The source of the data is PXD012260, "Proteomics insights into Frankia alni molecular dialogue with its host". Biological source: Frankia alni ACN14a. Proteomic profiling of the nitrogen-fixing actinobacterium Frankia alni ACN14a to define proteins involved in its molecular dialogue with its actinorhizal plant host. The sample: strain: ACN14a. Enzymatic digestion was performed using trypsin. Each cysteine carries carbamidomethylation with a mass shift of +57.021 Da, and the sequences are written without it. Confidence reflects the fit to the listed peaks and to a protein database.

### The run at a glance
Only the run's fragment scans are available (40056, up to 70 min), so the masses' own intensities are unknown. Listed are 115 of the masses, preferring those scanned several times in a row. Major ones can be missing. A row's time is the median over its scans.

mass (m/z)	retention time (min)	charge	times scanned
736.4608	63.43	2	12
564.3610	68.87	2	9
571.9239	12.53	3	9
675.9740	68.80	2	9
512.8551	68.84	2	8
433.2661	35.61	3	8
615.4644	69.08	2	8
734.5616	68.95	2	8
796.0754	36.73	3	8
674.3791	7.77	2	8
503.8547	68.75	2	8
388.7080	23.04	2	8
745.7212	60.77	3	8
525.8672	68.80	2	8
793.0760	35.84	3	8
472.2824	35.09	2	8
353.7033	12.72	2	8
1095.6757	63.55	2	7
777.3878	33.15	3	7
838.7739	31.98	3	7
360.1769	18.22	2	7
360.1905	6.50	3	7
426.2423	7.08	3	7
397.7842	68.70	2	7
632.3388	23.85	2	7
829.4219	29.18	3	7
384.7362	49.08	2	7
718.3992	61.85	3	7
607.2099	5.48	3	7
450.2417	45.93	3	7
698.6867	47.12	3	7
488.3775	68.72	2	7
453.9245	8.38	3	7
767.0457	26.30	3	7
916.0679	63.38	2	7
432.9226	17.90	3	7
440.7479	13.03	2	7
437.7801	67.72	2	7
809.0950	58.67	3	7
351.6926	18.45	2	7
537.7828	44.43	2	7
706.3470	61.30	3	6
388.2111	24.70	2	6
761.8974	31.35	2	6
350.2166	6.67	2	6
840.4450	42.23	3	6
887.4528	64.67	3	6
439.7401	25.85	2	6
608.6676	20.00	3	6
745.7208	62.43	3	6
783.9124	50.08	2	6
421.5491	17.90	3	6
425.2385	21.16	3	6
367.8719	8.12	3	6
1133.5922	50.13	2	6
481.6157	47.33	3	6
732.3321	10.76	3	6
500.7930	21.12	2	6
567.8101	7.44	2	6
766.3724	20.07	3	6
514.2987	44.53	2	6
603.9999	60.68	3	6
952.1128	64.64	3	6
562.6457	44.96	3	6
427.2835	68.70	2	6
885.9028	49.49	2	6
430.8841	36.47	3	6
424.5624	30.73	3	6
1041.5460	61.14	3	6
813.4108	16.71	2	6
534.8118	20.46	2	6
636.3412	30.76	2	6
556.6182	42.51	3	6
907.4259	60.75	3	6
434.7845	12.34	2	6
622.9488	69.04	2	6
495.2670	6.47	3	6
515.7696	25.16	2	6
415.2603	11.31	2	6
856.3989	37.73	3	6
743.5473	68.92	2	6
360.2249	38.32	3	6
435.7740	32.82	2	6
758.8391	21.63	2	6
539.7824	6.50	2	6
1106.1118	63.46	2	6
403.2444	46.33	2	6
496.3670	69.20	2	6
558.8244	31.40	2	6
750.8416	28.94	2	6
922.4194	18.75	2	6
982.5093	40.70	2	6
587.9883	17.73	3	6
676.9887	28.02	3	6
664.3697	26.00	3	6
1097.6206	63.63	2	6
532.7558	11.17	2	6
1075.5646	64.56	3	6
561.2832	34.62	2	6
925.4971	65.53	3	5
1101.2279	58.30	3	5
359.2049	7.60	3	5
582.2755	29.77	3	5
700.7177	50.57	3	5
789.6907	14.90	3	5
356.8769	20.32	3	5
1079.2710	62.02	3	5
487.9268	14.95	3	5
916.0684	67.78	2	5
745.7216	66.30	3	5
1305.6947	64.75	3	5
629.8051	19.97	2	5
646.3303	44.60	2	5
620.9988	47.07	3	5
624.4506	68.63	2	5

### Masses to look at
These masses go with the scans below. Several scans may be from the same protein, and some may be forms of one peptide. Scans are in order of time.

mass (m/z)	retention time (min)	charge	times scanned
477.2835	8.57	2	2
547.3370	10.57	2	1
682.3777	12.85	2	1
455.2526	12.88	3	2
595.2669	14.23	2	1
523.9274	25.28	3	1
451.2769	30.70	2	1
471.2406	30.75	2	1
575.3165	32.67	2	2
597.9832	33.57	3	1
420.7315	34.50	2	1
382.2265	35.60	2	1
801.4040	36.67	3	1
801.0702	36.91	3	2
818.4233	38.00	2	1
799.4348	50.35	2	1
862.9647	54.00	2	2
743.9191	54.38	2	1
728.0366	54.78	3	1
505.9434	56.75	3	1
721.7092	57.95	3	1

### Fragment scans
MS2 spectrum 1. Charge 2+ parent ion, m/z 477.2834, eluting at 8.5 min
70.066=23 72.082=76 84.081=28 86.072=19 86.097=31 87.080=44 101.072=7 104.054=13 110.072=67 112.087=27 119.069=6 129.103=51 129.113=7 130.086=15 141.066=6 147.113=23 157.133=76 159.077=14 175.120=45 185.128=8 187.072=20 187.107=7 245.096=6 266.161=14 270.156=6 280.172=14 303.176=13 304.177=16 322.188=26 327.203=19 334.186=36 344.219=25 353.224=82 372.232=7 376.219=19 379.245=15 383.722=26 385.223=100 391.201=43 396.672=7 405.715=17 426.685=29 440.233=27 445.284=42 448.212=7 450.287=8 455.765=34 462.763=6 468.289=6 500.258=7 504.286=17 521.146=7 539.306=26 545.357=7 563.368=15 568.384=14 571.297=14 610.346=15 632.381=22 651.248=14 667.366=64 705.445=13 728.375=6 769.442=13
Leading candidate: AIHKLPM[Oxidation]K
Match probability: 99%
Fragment ions: 385.223 is y(6)++ | 353.224 is y(6)-CH4SO++ | 157.133 is a(2) | 110.072 is immonium H | 129.103 is y(1)-H2O | 391.201 is y(3) | 445.284 is parent-CH4SO++ | 86.097 is immonium L/I | 84.081 is immonium K-NH3 | 322.188 is b(3) | 70.066 is immonium P | 147.113 is y(1) | 632.381 is y(5) | 327.203 is y(3)-CH4SO | 504.286 is y(4) | 304.177 is b(3)-H2O | 130.086 is y(1)-NH3 | 379.245 is internal IHK | 563.368 is b(5) | 568.384 is y(5)-CH4SO | 104.054 is immonium M | 769.442 is y(6) | 705.445 is y(6)-CH4SO | 185.128 is b(2) | 450.287 is b(4) | 545.357 is b(5)-H2O

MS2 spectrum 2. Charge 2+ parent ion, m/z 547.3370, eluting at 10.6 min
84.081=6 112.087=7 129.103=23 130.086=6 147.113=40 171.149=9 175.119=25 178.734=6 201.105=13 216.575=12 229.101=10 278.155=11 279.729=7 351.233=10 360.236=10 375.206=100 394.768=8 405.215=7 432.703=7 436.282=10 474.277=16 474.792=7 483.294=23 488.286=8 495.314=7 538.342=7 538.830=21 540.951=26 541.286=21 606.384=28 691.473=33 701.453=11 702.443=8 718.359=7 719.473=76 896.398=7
Leading candidate: RAIHKLPMK
Match probability: 99%
Fragment ions: 375.206 is y(3) | 719.473 is b(6) | 147.113 is y(1) | 691.473 is a(6) | 606.384 is b(5) | 129.103 is y(1)-H2O | 538.830 is parent-NH3++ | 474.277 is b(8)++ | 201.105 is internal PM-CO | 701.453 is b(6)-H2O | 278.155 is y(2) | 351.233 is b(6)-H2O++ | 360.236 is b(6)++ | 229.101 is internal PM | 702.443 is b(6)-NH3 | 488.286 is y(4) | 538.342 is parent-H2O++ | 112.087 is immonium R-NH3 | 130.086 is y(1)-NH3 | 84.081 is immonium K-NH3

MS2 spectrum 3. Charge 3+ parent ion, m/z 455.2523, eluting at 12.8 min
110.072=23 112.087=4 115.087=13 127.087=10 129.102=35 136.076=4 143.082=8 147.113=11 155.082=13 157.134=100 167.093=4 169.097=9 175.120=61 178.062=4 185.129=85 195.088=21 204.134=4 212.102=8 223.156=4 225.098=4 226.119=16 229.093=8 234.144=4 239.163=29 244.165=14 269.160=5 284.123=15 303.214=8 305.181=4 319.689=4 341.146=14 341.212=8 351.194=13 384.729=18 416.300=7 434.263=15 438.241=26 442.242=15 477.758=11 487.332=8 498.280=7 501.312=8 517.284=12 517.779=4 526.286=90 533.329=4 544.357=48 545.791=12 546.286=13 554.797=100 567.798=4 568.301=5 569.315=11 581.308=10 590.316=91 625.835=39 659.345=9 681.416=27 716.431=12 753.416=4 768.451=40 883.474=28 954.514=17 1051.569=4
Leading candidate: IAAGPADSHGAIKR
Match probability: 99%
Fragment ions: 554.797 is y(11)++ | 157.134 is a(2) | 590.316 is y(12)++ | 526.286 is y(10)++ | 185.129 is b(2) | 175.120 is y(1) | 544.357 is y(5) | 768.451 is y(7) | 625.835 is y(13)++ | 883.474 is y(8) | 681.416 is y(6) | 110.072 is immonium H | 195.088 is internal HG | 384.729 is y(7)++ | 954.514 is y(9) | 226.119 is internal AGP | 284.123 is internal PAD | 442.242 is y(8)++ | 341.146 is internal GPAD | 546.286 is y(11)-NH3++ | 115.087 is internal AA-CO | 155.082 is internal GP | 545.791 is y(11)-H2O++ | 517.284 is y(10)-H2O++ | 477.758 is y(9)++ | 127.087 is internal GP-CO | 581.308 is y(12)-H2O++ | 169.097 is internal PA | 341.212 is y(6)++ | 303.214 is y(2) | 487.332 is y(4) | 143.082 is internal AA | 416.300 is y(3) | 225.098 is internal SH | 167.093 is internal HG-CO | 517.779 is y(10)-NH3++ | 1051.569 is y(10) | 112.087 is immonium R-NH3

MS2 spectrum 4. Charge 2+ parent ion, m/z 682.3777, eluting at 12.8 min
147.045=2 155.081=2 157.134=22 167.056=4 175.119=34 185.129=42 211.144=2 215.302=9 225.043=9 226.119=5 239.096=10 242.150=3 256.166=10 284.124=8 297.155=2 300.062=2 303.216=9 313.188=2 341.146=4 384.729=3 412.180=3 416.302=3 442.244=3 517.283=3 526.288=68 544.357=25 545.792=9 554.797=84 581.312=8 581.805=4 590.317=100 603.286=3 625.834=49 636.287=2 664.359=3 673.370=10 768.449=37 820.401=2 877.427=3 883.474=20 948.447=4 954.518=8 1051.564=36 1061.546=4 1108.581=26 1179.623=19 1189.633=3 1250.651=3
The same neutral mass as scan 3, at another charge and at about the same time. The peaks in common include scan 3's y(8), y(8)++, y(9), y(10), y(10)++, y(11)++, y(12)++ and y(13)++.
Leading candidate: IAAGPADSHGAIKR
Match probability: 99%
Fragment ions: 590.317 is y(12)++ | 554.797 is y(11)++ | 526.288 is y(10)++ | 625.834 is y(13)++ | 185.129 is b(2) | 768.449 is y(7) | 1051.564 is y(10) | 175.119 is y(1) | 1108.581 is y(11) | 544.357 is y(5) | 157.134 is a(2) | 883.474 is y(8) | 1179.623 is y(12) | 673.370 is parent-H2O++ | 256.166 is b(3) | 303.216 is y(2) | 545.792 is y(11)-H2O++ | 581.312 is y(12)-H2O++ | 954.518 is y(9) | 284.124 is internal PAD | 226.119 is internal AGP | 341.146 is internal GPAD | 581.805 is y(12)-NH3++ | 948.447 is b(11) | 1061.546 is b(12) | 416.302 is y(3) | 442.244 is y(8)++ | 1250.651 is y(13) | 877.427 is b(10) | 242.150 is internal GAI | 517.283 is y(10)-H2O++ | 1189.633 is b(13) | 384.729 is y(7)++ | 155.081 is internal GP | 820.401 is b(9) | 297.155 is internal AAGP | 313.188 is b(4)

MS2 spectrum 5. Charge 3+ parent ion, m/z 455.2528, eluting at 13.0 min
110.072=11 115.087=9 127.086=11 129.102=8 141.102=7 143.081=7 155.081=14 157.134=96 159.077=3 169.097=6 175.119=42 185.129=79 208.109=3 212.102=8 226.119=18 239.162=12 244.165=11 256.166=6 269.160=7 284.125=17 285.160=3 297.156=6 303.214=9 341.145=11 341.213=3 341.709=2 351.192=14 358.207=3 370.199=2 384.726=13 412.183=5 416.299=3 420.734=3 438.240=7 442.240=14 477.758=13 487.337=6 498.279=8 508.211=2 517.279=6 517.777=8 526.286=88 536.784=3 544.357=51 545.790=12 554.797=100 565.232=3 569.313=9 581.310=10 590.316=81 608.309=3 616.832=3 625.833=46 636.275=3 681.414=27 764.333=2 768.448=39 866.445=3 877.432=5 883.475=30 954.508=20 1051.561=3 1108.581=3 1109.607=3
The same precursor as scan 3 and at about the same time. Shared peaks include that scan's y(8)++, y(9), y(9)++, y(10), y(10)++, y(11)++, y(12)++ and y(13)++.
Leading candidate: IAAGPADSHGAIKR
Match probability: 99%
Fragment ions: 554.797 is y(11)++ | 157.134 is a(2) | 526.286 is y(10)++ | 590.316 is y(12)++ | 185.129 is b(2) | 544.357 is y(5) | 625.833 is y(13)++ | 175.119 is y(1) | 768.448 is y(7) | 883.475 is y(8) | 681.414 is y(6) | 954.508 is y(9) | 226.119 is internal AGP | 284.125 is internal PAD | 442.240 is y(8)++ | 155.081 is internal GP | 477.758 is y(9)++ | 384.726 is y(7)++ | 545.790 is y(11)-H2O++ | 341.145 is internal GPAD | 127.086 is internal GP-CO | 110.072 is immonium H | 581.310 is y(12)-H2O++ | 115.087 is internal AA-CO | 303.214 is y(2) | 517.777 is y(10)-NH3++ | 143.081 is internal AA | 141.102 is internal PA-CO | 256.166 is b(3) | 487.337 is y(4) | 169.097 is internal PA | 517.279 is y(10)-H2O++ | 297.156 is internal AAGP | 616.832 is y(13)-H2O++ | 565.232 is internal PADSHG | 416.299 is y(3) | 1051.561 is y(10) | 866.445 is y(8)-NH3 | 1108.581 is y(11) | 341.213 is y(6)++ | 370.199 is y(11)+++

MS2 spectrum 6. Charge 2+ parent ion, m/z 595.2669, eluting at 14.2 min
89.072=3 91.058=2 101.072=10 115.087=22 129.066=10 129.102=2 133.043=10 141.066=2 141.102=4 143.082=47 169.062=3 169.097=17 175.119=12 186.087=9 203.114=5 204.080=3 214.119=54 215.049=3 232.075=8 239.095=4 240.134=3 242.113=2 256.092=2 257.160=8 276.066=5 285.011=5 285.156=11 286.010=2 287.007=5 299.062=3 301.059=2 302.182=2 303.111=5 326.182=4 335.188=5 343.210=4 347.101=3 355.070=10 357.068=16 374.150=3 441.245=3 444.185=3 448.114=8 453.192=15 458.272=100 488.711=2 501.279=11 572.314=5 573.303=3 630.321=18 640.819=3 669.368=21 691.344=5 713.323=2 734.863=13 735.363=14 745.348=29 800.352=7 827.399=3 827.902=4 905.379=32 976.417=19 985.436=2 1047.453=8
Leading candidate: AAAACDGDPSVR
Match probability: 99%
Fragment ions: 458.272 is y(4) | 214.119 is b(3) | 143.082 is b(2) | 905.379 is y(8) | 745.348 is y(7) | 115.087 is a(2) | 976.417 is y(9) | 630.321 is y(6) | 453.192 is y(8)++ | 175.119 is y(1) | 285.156 is b(4) | 133.043 is immonium C(cam) | 257.160 is y(2)-NH3 | 1047.453 is y(10) | 448.114 is internal CDGD | 232.075 is internal AC | 276.066 is internal CD | 303.111 is internal AAC | 343.210 is y(3)-H2O | 444.185 is y(8)-H2O++ | 573.303 is y(5) | 374.150 is internal AAAC | 204.080 is internal AC-CO | 441.245 is y(4)-NH3 | 347.101 is internal ACD | 488.711 is y(9)++

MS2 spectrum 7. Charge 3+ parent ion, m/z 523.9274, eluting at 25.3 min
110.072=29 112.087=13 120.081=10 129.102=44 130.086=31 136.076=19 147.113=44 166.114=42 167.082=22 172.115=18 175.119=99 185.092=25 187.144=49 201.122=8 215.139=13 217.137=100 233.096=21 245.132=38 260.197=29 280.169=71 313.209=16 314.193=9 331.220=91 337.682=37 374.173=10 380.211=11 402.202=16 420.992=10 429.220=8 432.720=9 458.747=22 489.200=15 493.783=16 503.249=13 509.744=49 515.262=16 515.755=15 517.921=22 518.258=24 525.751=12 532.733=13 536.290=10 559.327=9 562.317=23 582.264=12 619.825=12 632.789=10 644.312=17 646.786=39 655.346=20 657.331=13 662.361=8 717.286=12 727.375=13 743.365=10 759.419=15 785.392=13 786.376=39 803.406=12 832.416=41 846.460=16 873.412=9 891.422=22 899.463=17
Leading candidate: EMADHGDRIGVEIK
Match probability: 90%
Fragment ions: 147.113 is y(1) | 129.102 is y(1)-H2O | 646.786 is b(12)-H2O++ | 130.086 is y(1)-NH3 | 260.197 is y(2) | 110.072 is immonium H | 518.258 is parent-NH3+++ | 562.317 is y(10)++ | 517.921 is parent-H2O+++ | 233.096 is a(2) | 655.346 is y(12)++ | 493.783 is y(9)++ | 532.733 is b(10)-H2O++ | 112.087 is immonium R-NH3 | 785.392 is parent++ | 619.825 is y(11)++ | 582.264 is b(11)-H2O++

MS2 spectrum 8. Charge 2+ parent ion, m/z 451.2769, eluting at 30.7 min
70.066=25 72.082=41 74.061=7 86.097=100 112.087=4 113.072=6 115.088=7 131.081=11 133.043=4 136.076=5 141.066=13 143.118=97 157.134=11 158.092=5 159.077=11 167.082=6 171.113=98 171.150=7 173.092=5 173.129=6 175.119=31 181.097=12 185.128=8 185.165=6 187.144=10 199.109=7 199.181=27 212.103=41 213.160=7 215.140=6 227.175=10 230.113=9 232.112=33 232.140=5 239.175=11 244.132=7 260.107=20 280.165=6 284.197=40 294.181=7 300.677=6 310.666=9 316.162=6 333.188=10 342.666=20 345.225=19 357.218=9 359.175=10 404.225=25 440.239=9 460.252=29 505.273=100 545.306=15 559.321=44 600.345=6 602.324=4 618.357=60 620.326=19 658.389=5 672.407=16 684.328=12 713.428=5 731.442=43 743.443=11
Leading candidate: AVLLTATGR
Match probability: 99%
Fragment ions: 86.097 is immonium L/I | 505.273 is y(5) | 171.113 is b(2) | 143.118 is a(2) | 618.357 is y(6) | 731.442 is y(7) | 72.082 is immonium V | 212.103 is internal ATG-H2O | 284.197 is b(3) | 175.119 is y(1) | 199.181 is internal LL-CO | 404.225 is y(4) | 141.066 is internal TG-H2O | 131.081 is internal TG-CO | 159.077 is internal TG | 187.144 is internal LT-CO | 227.175 is internal LL | 333.188 is y(3) | 230.113 is internal ATG | 357.218 is y(7)-H2O++ | 213.160 is internal VL | 244.132 is y(5)-H2O++ | 74.061 is immonium T | 185.165 is internal VL-CO | 215.140 is internal LT | 600.345 is y(6)-H2O | 300.677 is y(6)-H2O++ | 316.162 is y(3)-NH3 | 158.092 is y(1)-NH3 | 173.092 is internal TA | 713.428 is y(7)-H2O | 232.140 is y(2) | 112.087 is immonium R-NH3

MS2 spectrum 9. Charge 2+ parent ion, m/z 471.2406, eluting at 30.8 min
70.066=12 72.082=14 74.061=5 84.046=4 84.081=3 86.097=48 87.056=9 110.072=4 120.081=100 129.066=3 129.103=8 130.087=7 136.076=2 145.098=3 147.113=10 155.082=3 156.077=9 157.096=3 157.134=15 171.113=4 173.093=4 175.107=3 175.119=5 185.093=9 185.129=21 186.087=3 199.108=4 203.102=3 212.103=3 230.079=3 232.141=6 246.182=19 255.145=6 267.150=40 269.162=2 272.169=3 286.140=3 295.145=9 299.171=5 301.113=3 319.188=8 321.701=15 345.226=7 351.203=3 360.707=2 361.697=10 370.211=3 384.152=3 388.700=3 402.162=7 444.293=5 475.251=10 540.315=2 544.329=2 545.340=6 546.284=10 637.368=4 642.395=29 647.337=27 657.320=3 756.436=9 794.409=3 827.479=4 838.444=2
Leading candidate: FFTAGGDVK
Match probability: 99%
Fragment ions: 120.081 is immonium F | 267.150 is a(2) | 647.337 is y(7) | 246.182 is y(2) | 72.082 is immonium V | 475.251 is y(5) | 147.113 is y(1) | 546.284 is y(6) | 295.145 is b(2) | 129.103 is y(1)-H2O | 130.087 is y(1)-NH3 | 74.061 is immonium T | 173.093 is internal TA | 794.409 is y(8) | 230.079 is internal GGD | 301.113 is internal AGGD | 155.082 is internal TA-H2O | 84.081 is immonium K-NH3 | 186.087 is internal AGG | 145.098 is internal TA-CO | 388.700 is y(8)-H2O++ | 129.066 is internal AG
Likely also present: IANPTVLGR (2+, m/z 470.78): 175.119 is y(1) | 185.129 is b(2) | 232.141 is y(2) | 299.171 is b(3) | 345.226 is y(3) | 444.293 is y(4) | 545.340 is y(5) | 642.395 is y(6) | 756.436 is y(7) | 827.479 is y(8)

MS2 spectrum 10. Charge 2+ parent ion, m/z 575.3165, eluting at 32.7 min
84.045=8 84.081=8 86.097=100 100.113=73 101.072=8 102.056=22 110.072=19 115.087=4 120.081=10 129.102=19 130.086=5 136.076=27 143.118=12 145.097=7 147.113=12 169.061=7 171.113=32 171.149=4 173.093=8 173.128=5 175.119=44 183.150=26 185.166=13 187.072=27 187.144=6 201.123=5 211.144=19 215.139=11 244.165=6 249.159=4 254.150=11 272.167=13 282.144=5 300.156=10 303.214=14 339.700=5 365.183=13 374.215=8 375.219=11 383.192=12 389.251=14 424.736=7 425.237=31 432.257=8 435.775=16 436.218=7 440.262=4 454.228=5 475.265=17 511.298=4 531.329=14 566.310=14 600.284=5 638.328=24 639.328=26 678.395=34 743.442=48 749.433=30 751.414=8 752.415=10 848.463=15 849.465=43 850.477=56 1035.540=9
Leading candidate: EGITAFVEKR
Match probability: 99%
Fragment ions: 86.097 is immonium L/I | 850.477 is y(7) | 175.119 is y(1) | 678.395 is y(5) | 749.433 is y(6) | 187.072 is b(2) | 102.056 is a(1) | 303.214 is y(2) | 531.329 is y(4) | 566.310 is parent-H2O++ | 383.192 is b(4)-H2O | 375.219 is y(6)++ | 120.081 is immonium F | 300.156 is b(3) | 84.081 is immonium K-NH3 | 84.045 is immonium E-H2O | 432.257 is y(3) | 169.061 is b(2)-H2O | 454.228 is b(5)-H2O | 339.700 is y(5)++ | 282.144 is b(3)-H2O
Likely also present: LGEPLYTAQR (2+, m/z 574.31): 171.113 is b(2) | 374.215 is y(3) | 475.265 is y(4) | 638.328 is y(5) | 751.414 is y(6) | 848.463 is y(7)

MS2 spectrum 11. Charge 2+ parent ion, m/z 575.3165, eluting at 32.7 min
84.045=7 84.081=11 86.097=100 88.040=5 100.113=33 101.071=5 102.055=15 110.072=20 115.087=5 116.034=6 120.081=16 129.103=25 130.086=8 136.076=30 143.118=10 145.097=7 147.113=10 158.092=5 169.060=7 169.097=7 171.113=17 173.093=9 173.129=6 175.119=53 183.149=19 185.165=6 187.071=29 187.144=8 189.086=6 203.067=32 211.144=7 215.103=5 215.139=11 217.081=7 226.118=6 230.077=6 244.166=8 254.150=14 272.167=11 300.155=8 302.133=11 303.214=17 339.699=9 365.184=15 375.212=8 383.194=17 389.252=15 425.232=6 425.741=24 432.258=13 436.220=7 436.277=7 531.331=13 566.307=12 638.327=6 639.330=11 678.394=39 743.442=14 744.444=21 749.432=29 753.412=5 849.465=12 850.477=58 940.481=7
Same precursor as scan 10 and at about the same time. Recurring here: scan 10's y(1), y(2), y(3), y(4), y(5), y(5)++, y(6) and y(7).
Leading candidate: EGITAFVEKR
Match probability: 99%
Fragment ions: 86.097 is immonium L/I | 850.477 is y(7) | 175.119 is y(1) | 678.394 is y(5) | 749.432 is y(6) | 187.071 is b(2) | 425.741 is y(7)++ | 383.194 is b(4)-H2O | 303.214 is y(2) | 171.113 is internal GI | 120.081 is immonium F | 102.055 is a(1) | 432.258 is y(3) | 531.331 is y(4) | 566.307 is parent-H2O++ | 215.139 is internal IT | 84.081 is immonium K-NH3 | 143.118 is internal GI-CO | 339.699 is y(5)++ | 173.093 is internal TA | 187.144 is internal IT-CO | 300.155 is b(3) | 169.060 is b(2)-H2O | 84.045 is immonium E-H2O | 145.097 is internal TA-CO | 158.092 is y(1)-NH3

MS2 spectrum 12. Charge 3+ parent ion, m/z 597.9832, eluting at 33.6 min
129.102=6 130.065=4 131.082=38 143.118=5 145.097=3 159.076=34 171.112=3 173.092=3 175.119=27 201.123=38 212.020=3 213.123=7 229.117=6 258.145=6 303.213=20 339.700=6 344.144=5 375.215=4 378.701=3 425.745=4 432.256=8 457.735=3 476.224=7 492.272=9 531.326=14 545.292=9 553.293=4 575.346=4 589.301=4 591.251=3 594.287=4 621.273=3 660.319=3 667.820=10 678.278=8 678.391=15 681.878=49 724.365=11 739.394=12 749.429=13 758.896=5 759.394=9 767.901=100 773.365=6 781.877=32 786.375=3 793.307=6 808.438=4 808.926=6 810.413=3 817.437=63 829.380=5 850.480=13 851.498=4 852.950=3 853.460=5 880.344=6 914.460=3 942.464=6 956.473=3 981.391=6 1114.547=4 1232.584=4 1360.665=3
Compared with scan 10, this peptide measures about 642.31 Da heavier. Recurring here: that scan's y(2), y(3), y(4), y(5), y(5)++, y(6), y(6)++ and y(7). Shifted by that mass: scan 10's b(2) to 829.380 (b(9) here), b(3) to 942.464 (b(10) here).
Leading candidate: SAVGDGREGITAFVEKR
Match probability: 99%
Fragment ions: 767.901 is y(14)++ | 817.437 is y(15)++ | 681.878 is y(12)++ | 201.123 is internal VE-CO | 131.082 is a(2) | 159.076 is b(2) | 175.119 is y(1) | 303.213 is y(2) | 678.391 is y(5) | 531.326 is y(4) | 749.429 is y(6) | 850.480 is y(7) | 739.394 is y(13)++ | 545.292 is y(15)+++ | 759.394 is y(14)-NH3++ | 432.256 is y(3) | 229.117 is internal VE | 258.145 is b(3) | 808.926 is y(15)-NH3++ | 942.464 is b(10) | 339.700 is y(5)++ | 829.380 is b(9) | 143.118 is internal AV-CO | 758.896 is y(14)-H2O++ | 808.438 is y(15)-H2O++ | 425.745 is y(7)++ | 1114.547 is b(12) | 375.215 is y(6)++ | 852.950 is y(16)++ | 171.112 is internal AV | 145.097 is internal TA-CO | 173.092 is internal TA

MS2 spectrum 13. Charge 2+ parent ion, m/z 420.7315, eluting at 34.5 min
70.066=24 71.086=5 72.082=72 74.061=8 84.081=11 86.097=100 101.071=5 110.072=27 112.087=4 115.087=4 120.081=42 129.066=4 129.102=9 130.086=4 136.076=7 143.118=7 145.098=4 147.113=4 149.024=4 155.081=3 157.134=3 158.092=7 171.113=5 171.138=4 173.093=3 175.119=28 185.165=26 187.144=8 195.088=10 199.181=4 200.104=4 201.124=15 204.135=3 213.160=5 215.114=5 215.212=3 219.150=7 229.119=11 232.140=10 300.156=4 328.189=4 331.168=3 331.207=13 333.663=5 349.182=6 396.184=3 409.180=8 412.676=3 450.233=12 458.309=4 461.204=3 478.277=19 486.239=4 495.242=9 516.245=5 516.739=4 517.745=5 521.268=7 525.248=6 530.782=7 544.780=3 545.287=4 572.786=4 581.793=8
Leading candidate: none found

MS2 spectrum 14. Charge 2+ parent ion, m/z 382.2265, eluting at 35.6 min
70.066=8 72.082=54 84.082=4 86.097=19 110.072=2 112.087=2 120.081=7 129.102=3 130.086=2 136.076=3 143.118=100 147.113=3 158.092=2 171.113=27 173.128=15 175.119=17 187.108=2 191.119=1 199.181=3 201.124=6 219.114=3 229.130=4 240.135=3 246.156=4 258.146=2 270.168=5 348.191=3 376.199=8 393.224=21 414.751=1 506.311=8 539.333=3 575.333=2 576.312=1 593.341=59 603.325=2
Leading candidate: AVSIFAR
Match probability: 99%
Fragment ions: 143.118 is a(2) | 593.341 is y(5) | 72.082 is immonium V | 171.113 is b(2) | 393.224 is y(3) | 86.097 is immonium L/I | 175.119 is y(1) | 173.128 is internal SI-CO | 506.311 is y(4) | 376.199 is y(3)-NH3 | 120.081 is immonium F | 201.124 is internal SI | 246.156 is y(2) | 229.130 is y(2)-NH3 | 240.135 is b(3)-H2O | 348.191 is internal SIF | 219.114 is internal FA | 158.092 is y(1)-NH3 | 258.146 is b(3) | 575.333 is y(5)-H2O | 112.087 is immonium R-NH3 | 187.108 is internal VS | 576.312 is y(5)-NH3 | 191.119 is internal FA-CO

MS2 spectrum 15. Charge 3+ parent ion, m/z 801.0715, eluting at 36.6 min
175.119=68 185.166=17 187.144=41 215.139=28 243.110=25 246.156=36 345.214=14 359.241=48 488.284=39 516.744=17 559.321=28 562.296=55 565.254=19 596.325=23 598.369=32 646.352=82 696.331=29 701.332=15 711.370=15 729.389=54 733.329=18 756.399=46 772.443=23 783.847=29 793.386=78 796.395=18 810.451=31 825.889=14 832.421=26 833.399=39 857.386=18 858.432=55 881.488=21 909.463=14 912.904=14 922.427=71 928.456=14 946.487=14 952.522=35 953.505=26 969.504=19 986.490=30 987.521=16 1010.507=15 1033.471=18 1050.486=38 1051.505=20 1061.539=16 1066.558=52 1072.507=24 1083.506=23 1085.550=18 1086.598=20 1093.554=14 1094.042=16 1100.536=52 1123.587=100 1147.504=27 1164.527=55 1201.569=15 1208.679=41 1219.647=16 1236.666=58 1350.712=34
Leading candidate: ITLNRPDAANGLNQEM[Oxidation]SAELAR via the M+1 peak
Match probability: 99%
Fragment ions: 1123.587 is b(11) | 646.352 is y(6) | 793.386 is y(7) | 922.427 is y(8) | 175.119 is y(1) | 1236.666 is b(12) | 858.432 is y(8)-CH4SO | 1164.527 is y(10) | 562.296 is b(11)++ | 729.389 is y(7)-CH4SO | 1100.536 is y(10)-CH4SO | 1066.558 is b(10) | 359.241 is y(3) | 187.144 is a(2) | 1208.679 is a(12) | 488.284 is y(4) | 1050.486 is y(9) | 246.156 is y(2) | 952.522 is b(9) | 1350.712 is b(13) | 598.369 is b(5) | 810.451 is b(7) | 986.490 is y(9)-CH4SO | 215.139 is b(2) | 559.321 is y(5) | 1147.504 is y(10)-NH3 | 243.110 is internal NQ | 881.488 is b(8) | 1033.471 is y(9)-NH3 | 516.744 is y(9)-H2O++ | 1219.647 is b(12)-NH3

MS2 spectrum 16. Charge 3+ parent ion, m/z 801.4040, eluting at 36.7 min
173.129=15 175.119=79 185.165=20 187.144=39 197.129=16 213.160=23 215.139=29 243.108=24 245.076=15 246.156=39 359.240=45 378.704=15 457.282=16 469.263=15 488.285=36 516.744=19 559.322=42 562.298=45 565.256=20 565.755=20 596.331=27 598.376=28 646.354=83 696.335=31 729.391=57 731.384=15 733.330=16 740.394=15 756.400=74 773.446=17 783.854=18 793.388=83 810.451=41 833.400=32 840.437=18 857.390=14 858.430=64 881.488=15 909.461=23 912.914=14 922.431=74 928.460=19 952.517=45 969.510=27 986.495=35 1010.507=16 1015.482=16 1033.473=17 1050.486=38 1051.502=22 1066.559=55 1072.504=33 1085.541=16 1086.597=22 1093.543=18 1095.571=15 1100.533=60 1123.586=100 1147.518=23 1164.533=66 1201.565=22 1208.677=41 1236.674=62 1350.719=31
Leading candidate: ITLNRPDAANGLNQEM[Oxidation]SAELAR via the M+2 peak
Match probability: 99%
Fragment ions: 1123.586 is b(11) | 793.388 is y(7) | 646.354 is y(6) | 175.119 is y(1) | 922.431 is y(8) | 1164.533 is y(10) | 858.430 is y(8)-CH4SO | 1236.674 is b(12) | 1100.533 is y(10)-CH4SO | 729.391 is y(7)-CH4SO | 1066.559 is b(10) | 952.517 is b(9) | 359.240 is y(3) | 562.298 is b(11)++ | 559.322 is y(5) | 1208.677 is a(12) | 810.451 is b(7) | 246.156 is y(2) | 187.144 is a(2) | 1050.486 is y(9) | 488.285 is y(4) | 986.495 is y(9)-CH4SO | 1350.719 is b(13) | 215.139 is b(2) | 598.376 is b(5) | 243.108 is internal NQ | 1147.518 is y(10)-NH3 | 516.744 is y(9)-H2O++ | 1093.543 is y(20)++ | 1033.473 is y(9)-NH3 | 197.129 is b(2)-H2O | 731.384 is b(14)-NH3++ | 881.488 is b(8)

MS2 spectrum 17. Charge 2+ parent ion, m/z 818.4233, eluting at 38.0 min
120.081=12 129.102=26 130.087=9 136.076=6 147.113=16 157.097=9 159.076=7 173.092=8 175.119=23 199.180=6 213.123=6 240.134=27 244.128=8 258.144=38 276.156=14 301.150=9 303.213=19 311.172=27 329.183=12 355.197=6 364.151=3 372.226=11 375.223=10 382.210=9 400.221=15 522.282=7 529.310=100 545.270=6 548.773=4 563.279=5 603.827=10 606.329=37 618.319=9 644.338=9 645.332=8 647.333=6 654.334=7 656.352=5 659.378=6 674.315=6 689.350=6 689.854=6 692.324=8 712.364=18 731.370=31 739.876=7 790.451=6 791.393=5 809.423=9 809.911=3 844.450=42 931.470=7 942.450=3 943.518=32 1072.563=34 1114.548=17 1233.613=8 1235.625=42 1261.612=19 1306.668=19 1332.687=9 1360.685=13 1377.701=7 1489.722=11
Relative to scan 12, this peptide measures about 156.10 Da lighter. Recurring here: scan 12's b(2), b(3), b(10) and b(12). Shifted by that mass, divided by the ion's charge: that scan's y(2) to 147.113 (y(1) here), y(3) to 276.156 (y(2) here), y(4) to 375.223 (y(3) here), y(12)++ to 603.827 (y(11)++ here), y(14)++ to 689.854 (y(13)++ here).
Leading candidate: SAVGDGREGITAFVEK
Match probability: 95%
Fragment ions: 258.144 is b(3) | 240.134 is b(3)-H2O | 129.102 is y(1)-H2O | 1261.612 is b(13) | 1114.548 is b(12) | 147.113 is y(1) | 276.156 is y(2) | 1360.685 is b(14) | 120.081 is immonium F | 1489.722 is b(15) | 603.827 is y(11)++ | 375.223 is y(3) | 130.087 is y(1)-NH3 | 1332.687 is a(14) | 809.423 is parent-H2O++ | 1233.613 is a(13) | 159.076 is b(2) | 689.854 is y(13)++ | 548.773 is b(12)-H2O++ | 809.911 is parent-NH3++ | 942.450 is b(10)
Likely also present: GVTAAYEVLSDPEKR (2+, m/z 817.92): 157.097 is b(2) | 175.119 is y(1) | 303.213 is y(2) | 329.183 is b(4) | 400.221 is b(5) | 529.310 is y(4) | 563.279 is b(6) | 644.338 is y(5) | 692.324 is b(7) | 731.370 is y(6) | 791.393 is b(8) | 844.450 is y(7) | 943.518 is y(8) | 1072.563 is y(9) | 1235.625 is y(10) | 1306.668 is y(11) | 1377.701 is y(12)

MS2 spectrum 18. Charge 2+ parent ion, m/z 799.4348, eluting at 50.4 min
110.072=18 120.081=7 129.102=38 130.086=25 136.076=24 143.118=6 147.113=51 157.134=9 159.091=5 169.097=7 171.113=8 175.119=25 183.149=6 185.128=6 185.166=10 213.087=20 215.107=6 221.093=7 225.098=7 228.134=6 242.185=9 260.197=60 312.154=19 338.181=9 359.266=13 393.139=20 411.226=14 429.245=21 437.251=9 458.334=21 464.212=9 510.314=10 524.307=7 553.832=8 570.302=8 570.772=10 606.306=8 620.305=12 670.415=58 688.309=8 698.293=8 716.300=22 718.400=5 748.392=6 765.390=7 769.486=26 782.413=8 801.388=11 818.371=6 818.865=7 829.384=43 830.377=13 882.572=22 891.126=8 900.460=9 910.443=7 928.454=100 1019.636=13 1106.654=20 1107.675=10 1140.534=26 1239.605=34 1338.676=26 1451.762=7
Leading candidate: YGGDVSHLVPDVVLK
Match probability: 99%
Fragment ions: 928.454 is b(9) | 260.197 is y(2) | 670.415 is y(6) | 147.113 is y(1) | 829.384 is b(8) | 129.102 is y(1)-H2O | 1239.605 is b(12) | 1338.676 is b(13) | 769.486 is y(7) | 1140.534 is b(11) | 130.086 is y(1)-NH3 | 136.076 is immonium Y | 716.300 is b(7) | 882.572 is y(8) | 458.334 is y(4) | 1106.654 is y(10) | 213.087 is internal PD | 393.139 is b(4) | 312.154 is internal VPD | 110.072 is immonium H | 411.226 is internal VPDV | 1019.636 is y(9) | 359.266 is y(3) | 620.305 is b(12)++ | 801.388 is a(8) | 570.772 is b(11)++ | 510.314 is y(9)++ | 338.181 is internal SHL | 242.185 is y(2)-H2O | 900.460 is a(9) | 437.251 is internal VSHL | 688.309 is a(7) | 698.293 is b(7)-H2O | 553.832 is y(10)++ | 1451.762 is b(14) | 910.443 is b(9)-H2O | 524.307 is internal PDVVL | 225.098 is internal SH | 221.093 is b(2)

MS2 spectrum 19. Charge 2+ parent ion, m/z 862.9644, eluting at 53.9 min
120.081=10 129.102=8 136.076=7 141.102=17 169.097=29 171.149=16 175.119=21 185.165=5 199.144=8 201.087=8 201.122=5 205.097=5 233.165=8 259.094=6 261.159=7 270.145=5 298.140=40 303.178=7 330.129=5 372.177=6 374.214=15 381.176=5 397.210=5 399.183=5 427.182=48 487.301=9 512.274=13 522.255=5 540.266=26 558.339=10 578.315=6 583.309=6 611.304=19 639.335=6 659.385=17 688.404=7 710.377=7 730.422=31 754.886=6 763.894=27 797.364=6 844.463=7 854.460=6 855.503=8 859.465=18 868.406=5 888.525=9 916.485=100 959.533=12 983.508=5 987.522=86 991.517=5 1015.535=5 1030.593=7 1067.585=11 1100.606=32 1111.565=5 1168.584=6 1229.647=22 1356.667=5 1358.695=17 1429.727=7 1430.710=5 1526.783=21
Leading candidate: VVPAEELAGEATALAQR
Match probability: 99%
Fragment ions: 916.485 is y(9) | 987.522 is y(10) | 427.182 is internal PAEE | 298.140 is internal PAE | 1100.606 is y(11) | 730.422 is y(7) | 169.097 is internal PA | 763.894 is y(15)++ | 540.266 is internal PAEEL | 1229.647 is y(12) | 175.119 is y(1) | 1526.783 is y(15) | 611.304 is internal PAEELA | 859.465 is y(8) | 659.385 is y(6) | 1358.695 is y(13) | 141.102 is internal PA-CO | 171.149 is a(2) | 374.214 is y(3) | 558.339 is y(5) | 487.301 is y(4) | 201.087 is internal AE | 199.144 is b(2) | 1429.727 is y(14) | 303.178 is y(2) | 259.094 is internal EE | 754.886 is y(15)-H2O++ | 372.177 is internal EEL | 397.210 is internal VPAE | 330.129 is internal AEE
Likely also present: GFAEAGSDGIVQVSTGGAEYLSGSTVK (3+, m/z 863.09): 205.097 is b(2) | 578.315 is y(6) | 854.460 is y(8) | 983.508 is y(9) | 1111.565 is y(11) | 1168.584 is y(12) | 1356.667 is y(14)

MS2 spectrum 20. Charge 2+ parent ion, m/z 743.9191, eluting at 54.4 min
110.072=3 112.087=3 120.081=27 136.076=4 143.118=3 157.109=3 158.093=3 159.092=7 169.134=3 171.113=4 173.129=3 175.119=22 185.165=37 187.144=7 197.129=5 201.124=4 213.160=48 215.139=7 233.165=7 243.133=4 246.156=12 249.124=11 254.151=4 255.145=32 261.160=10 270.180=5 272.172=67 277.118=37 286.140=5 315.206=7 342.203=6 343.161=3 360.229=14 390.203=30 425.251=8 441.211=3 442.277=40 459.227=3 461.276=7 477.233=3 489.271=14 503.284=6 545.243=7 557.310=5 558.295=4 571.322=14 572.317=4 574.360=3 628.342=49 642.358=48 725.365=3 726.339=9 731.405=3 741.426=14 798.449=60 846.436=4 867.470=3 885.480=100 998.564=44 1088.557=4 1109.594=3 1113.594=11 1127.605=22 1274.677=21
Leading candidate: VLFELSGVAEPVAR
Match probability: 99%
Fragment ions: 885.480 is y(9) | 798.449 is y(8) | 642.358 is y(6) | 213.160 is b(2) | 998.564 is y(10) | 442.277 is y(4) | 277.118 is internal FE | 185.165 is a(2) | 390.203 is internal LFE | 120.081 is immonium F | 1127.605 is y(11) | 175.119 is y(1) | 1274.677 is y(12) | 489.271 is b(4) | 741.426 is y(7) | 571.322 is y(5) | 360.229 is b(3) | 246.156 is y(2) | 249.124 is internal FE-CO | 261.160 is internal LF | 425.251 is y(4)-NH3 | 461.276 is a(4) | 215.139 is internal EL-CO | 233.165 is internal LF-CO | 503.284 is internal LFEL | 197.129 is internal PV | 201.124 is internal LS | 171.113 is internal VA | 243.133 is internal EL | 169.134 is internal PV-CO | 1109.594 is y(11)-H2O | 173.129 is internal LS-CO | 477.233 is internal FELS | 867.470 is y(9)-H2O | 143.118 is internal VA-CO | 158.093 is y(1)-NH3 | 157.109 is y(1)-H2O | 112.087 is immonium R-NH3

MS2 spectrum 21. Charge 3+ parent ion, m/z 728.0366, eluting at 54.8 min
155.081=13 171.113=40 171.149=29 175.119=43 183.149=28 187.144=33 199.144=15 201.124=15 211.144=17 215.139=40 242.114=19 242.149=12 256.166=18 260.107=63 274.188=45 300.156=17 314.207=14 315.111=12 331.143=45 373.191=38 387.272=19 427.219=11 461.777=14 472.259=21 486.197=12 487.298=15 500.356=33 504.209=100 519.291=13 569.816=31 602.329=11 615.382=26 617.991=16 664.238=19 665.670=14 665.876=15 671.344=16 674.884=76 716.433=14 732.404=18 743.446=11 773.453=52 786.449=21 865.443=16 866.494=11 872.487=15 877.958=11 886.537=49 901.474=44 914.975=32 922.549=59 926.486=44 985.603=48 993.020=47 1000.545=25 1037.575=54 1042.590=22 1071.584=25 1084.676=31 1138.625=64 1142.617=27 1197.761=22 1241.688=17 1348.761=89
Leading candidate: AVCPGSFDPITN[Deamidated]GHLDIVIR
Match probability: 99%
Fragment ions: 504.209 is internal PGSFD | 1348.761 is y(12) | 674.884 is y(12)++ | 1138.625 is y(10) | 922.549 is y(8) | 1037.575 is y(9) | 331.143 is b(3) | 926.486 is y(17)++ | 175.119 is y(1) | 171.113 is b(2) | 500.356 is y(4) | 569.816 is y(10)++ | 615.382 is y(5) | 242.114 is internal PGS | 387.272 is y(3) | 732.404 is y(13)++ | 617.991 is y(17)+++ | 665.876 is y(12)-H2O++ | 461.777 is y(8)++ | 519.291 is y(9)++ | 315.111 is internal CPG | 427.219 is internal DPIT | 877.958 is y(16)++

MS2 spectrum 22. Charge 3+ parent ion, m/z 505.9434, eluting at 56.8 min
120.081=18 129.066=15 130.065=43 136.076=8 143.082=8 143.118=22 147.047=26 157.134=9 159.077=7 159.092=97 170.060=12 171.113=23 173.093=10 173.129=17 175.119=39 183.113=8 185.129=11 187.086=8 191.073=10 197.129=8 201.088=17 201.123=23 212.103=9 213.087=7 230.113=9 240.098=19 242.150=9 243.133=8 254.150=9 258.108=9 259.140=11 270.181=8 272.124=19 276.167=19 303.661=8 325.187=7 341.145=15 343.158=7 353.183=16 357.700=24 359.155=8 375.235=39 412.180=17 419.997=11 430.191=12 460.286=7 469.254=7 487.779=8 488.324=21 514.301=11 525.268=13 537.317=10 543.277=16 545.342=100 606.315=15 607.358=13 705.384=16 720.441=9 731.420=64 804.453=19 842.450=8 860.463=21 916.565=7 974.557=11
Leading candidate: LSAAEALEWGLVTR
Match probability: 99%
Fragment ions: 545.342 is y(5) | 159.092 is immonium W | 731.420 is y(6) | 175.119 is y(1) | 375.235 is y(3) | 357.700 is y(6)-NH3++ | 171.113 is internal GL | 201.123 is b(2) | 143.118 is internal GL-CO | 488.324 is y(4) | 860.463 is y(7) | 276.167 is y(2) | 272.124 is internal AAE | 173.129 is a(2) | 201.088 is internal AE | 543.277 is b(6) | 525.268 is b(6)-H2O | 185.129 is internal AL | 259.140 is y(2)-NH3 | 173.093 is internal AE-CO | 212.103 is internal SAA-H2O | 254.150 is b(3)-H2O | 230.113 is internal SAA | 157.134 is internal AL-CO | 359.155 is internal SAAE | 270.181 is internal GLV | 183.113 is b(2)-H2O | 143.082 is internal AA | 243.133 is internal LE | 842.450 is y(7)-H2O | 325.187 is b(4)-H2O | 159.077 is internal SA

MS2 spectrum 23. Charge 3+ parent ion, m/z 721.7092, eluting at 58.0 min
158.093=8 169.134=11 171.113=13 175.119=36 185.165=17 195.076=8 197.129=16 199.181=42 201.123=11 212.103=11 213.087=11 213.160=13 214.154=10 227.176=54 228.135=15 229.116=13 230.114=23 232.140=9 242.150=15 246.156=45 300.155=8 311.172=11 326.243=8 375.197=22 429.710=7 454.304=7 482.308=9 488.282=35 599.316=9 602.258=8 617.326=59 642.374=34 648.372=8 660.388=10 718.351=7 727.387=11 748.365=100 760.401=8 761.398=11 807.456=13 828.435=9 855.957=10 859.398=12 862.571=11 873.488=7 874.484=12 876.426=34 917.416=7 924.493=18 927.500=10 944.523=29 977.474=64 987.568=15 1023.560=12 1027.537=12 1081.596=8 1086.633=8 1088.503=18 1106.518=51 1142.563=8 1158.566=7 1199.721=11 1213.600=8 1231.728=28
Leading candidate: LLVQTFANGLETQMELEAR
Match probability: 99%
Fragment ions: 748.365 is y(6) | 977.474 is y(8) | 617.326 is y(5) | 227.176 is b(2) | 1106.518 is y(9) | 246.156 is y(2) | 199.181 is a(2) | 175.119 is y(1) | 488.282 is y(4) | 876.426 is y(7) | 944.523 is b(9) | 230.114 is internal QT | 375.197 is y(3) | 1088.503 is y(9)-H2O | 185.165 is internal LV-CO | 228.135 is internal VQ | 171.113 is internal GL | 213.160 is internal LV | 859.398 is y(7)-NH3 | 212.103 is internal QT-H2O | 927.500 is b(9)-NH3 | 599.316 is y(5)-H2O | 326.243 is b(3) | 300.155 is internal GLE | 158.093 is y(1)-NH3 | 429.710 is y(7)-H2O++ | 454.304 is b(4)

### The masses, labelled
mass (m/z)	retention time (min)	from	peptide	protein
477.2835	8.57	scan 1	AIHKLPM[Oxidation]K	rplP
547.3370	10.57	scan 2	RAIHKLPMK	rplP
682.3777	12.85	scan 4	IAAGPADSHGAIKR	Acyl-CoA hydratase (Q0RTM7)
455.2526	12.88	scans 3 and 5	IAAGPADSHGAIKR	Acyl-CoA hydratase (Q0RTM7)
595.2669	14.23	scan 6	AAAACDGDPSVR	Acyl-CoA hydratase (Q0RTM7)
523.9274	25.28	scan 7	EMADHGDRIGVEIK	Acyl-CoA hydratase (Q0RTM7)
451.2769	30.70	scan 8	AVLLTATGR	Acyl-CoA hydratase (Q0RTM7)
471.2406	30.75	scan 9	FFTAGGDVK	Acyl-CoA hydratase (Q0RTM7)
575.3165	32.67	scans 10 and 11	EGITAFVEKR	Acyl-CoA hydratase (Q0RTM7)
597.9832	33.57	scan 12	SAVGDGREGITAFVEKR	Acyl-CoA hydratase (Q0RTM7)
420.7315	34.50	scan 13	unassigned	-
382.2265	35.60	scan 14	AVSIFAR	Acyl-CoA hydratase (Q0RTM7)
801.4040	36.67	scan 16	ITLNRPDAANGLNQEM[Oxidation]SAELAR via the M+2 peak	Acyl-CoA hydratase (Q0RTM7)
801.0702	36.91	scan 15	ITLNRPDAANGLNQEM[Oxidation]SAELAR via the M+1 peak	Acyl-CoA hydratase (Q0RTM7)
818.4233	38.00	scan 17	SAVGDGREGITAFVEK	Acyl-CoA hydratase (Q0RTM7)
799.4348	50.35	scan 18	YGGDVSHLVPDVVLK	coaD
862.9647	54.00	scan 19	VVPAEELAGEATALAQR	Acyl-CoA hydratase (Q0RTM7)
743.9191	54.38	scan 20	VLFELSGVAEPVAR	rplP
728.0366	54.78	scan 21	AVCPGSFDPITN[Deamidated]GHLDIVIR	coaD
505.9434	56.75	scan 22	LSAAEALEWGLVTR	Acyl-CoA hydratase (Q0RTM7)
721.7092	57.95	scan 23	LLVQTFANGLETQMELEAR	Acyl-CoA hydratase (Q0RTM7)

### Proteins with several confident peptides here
- Scans 1, 2 and 20: 3 peptides of Large ribosomal subunit protein uL16 (rplP, Q0RRR4). These scans cover residues 102-115 and 120-128 of its 138 residues.
- Scans 3, 4, 5, 6, 7, 8, 9, 10, 11, 12, 14, 15, 16, 17, 19, 22 and 23: 13 peptides of Acyl-CoA hydratase (FRAAL0396, Q0RTM7). These scans cover residues 19-84, 93-99, 172-235 and 240-256 of its 261 residues.
- Scans 18 and 21: 2 peptides of Phosphopantetheine adenylyltransferase (coaD, Q0RDM7). These scans cover residues 4-23 and 140-154 of its 162 residues.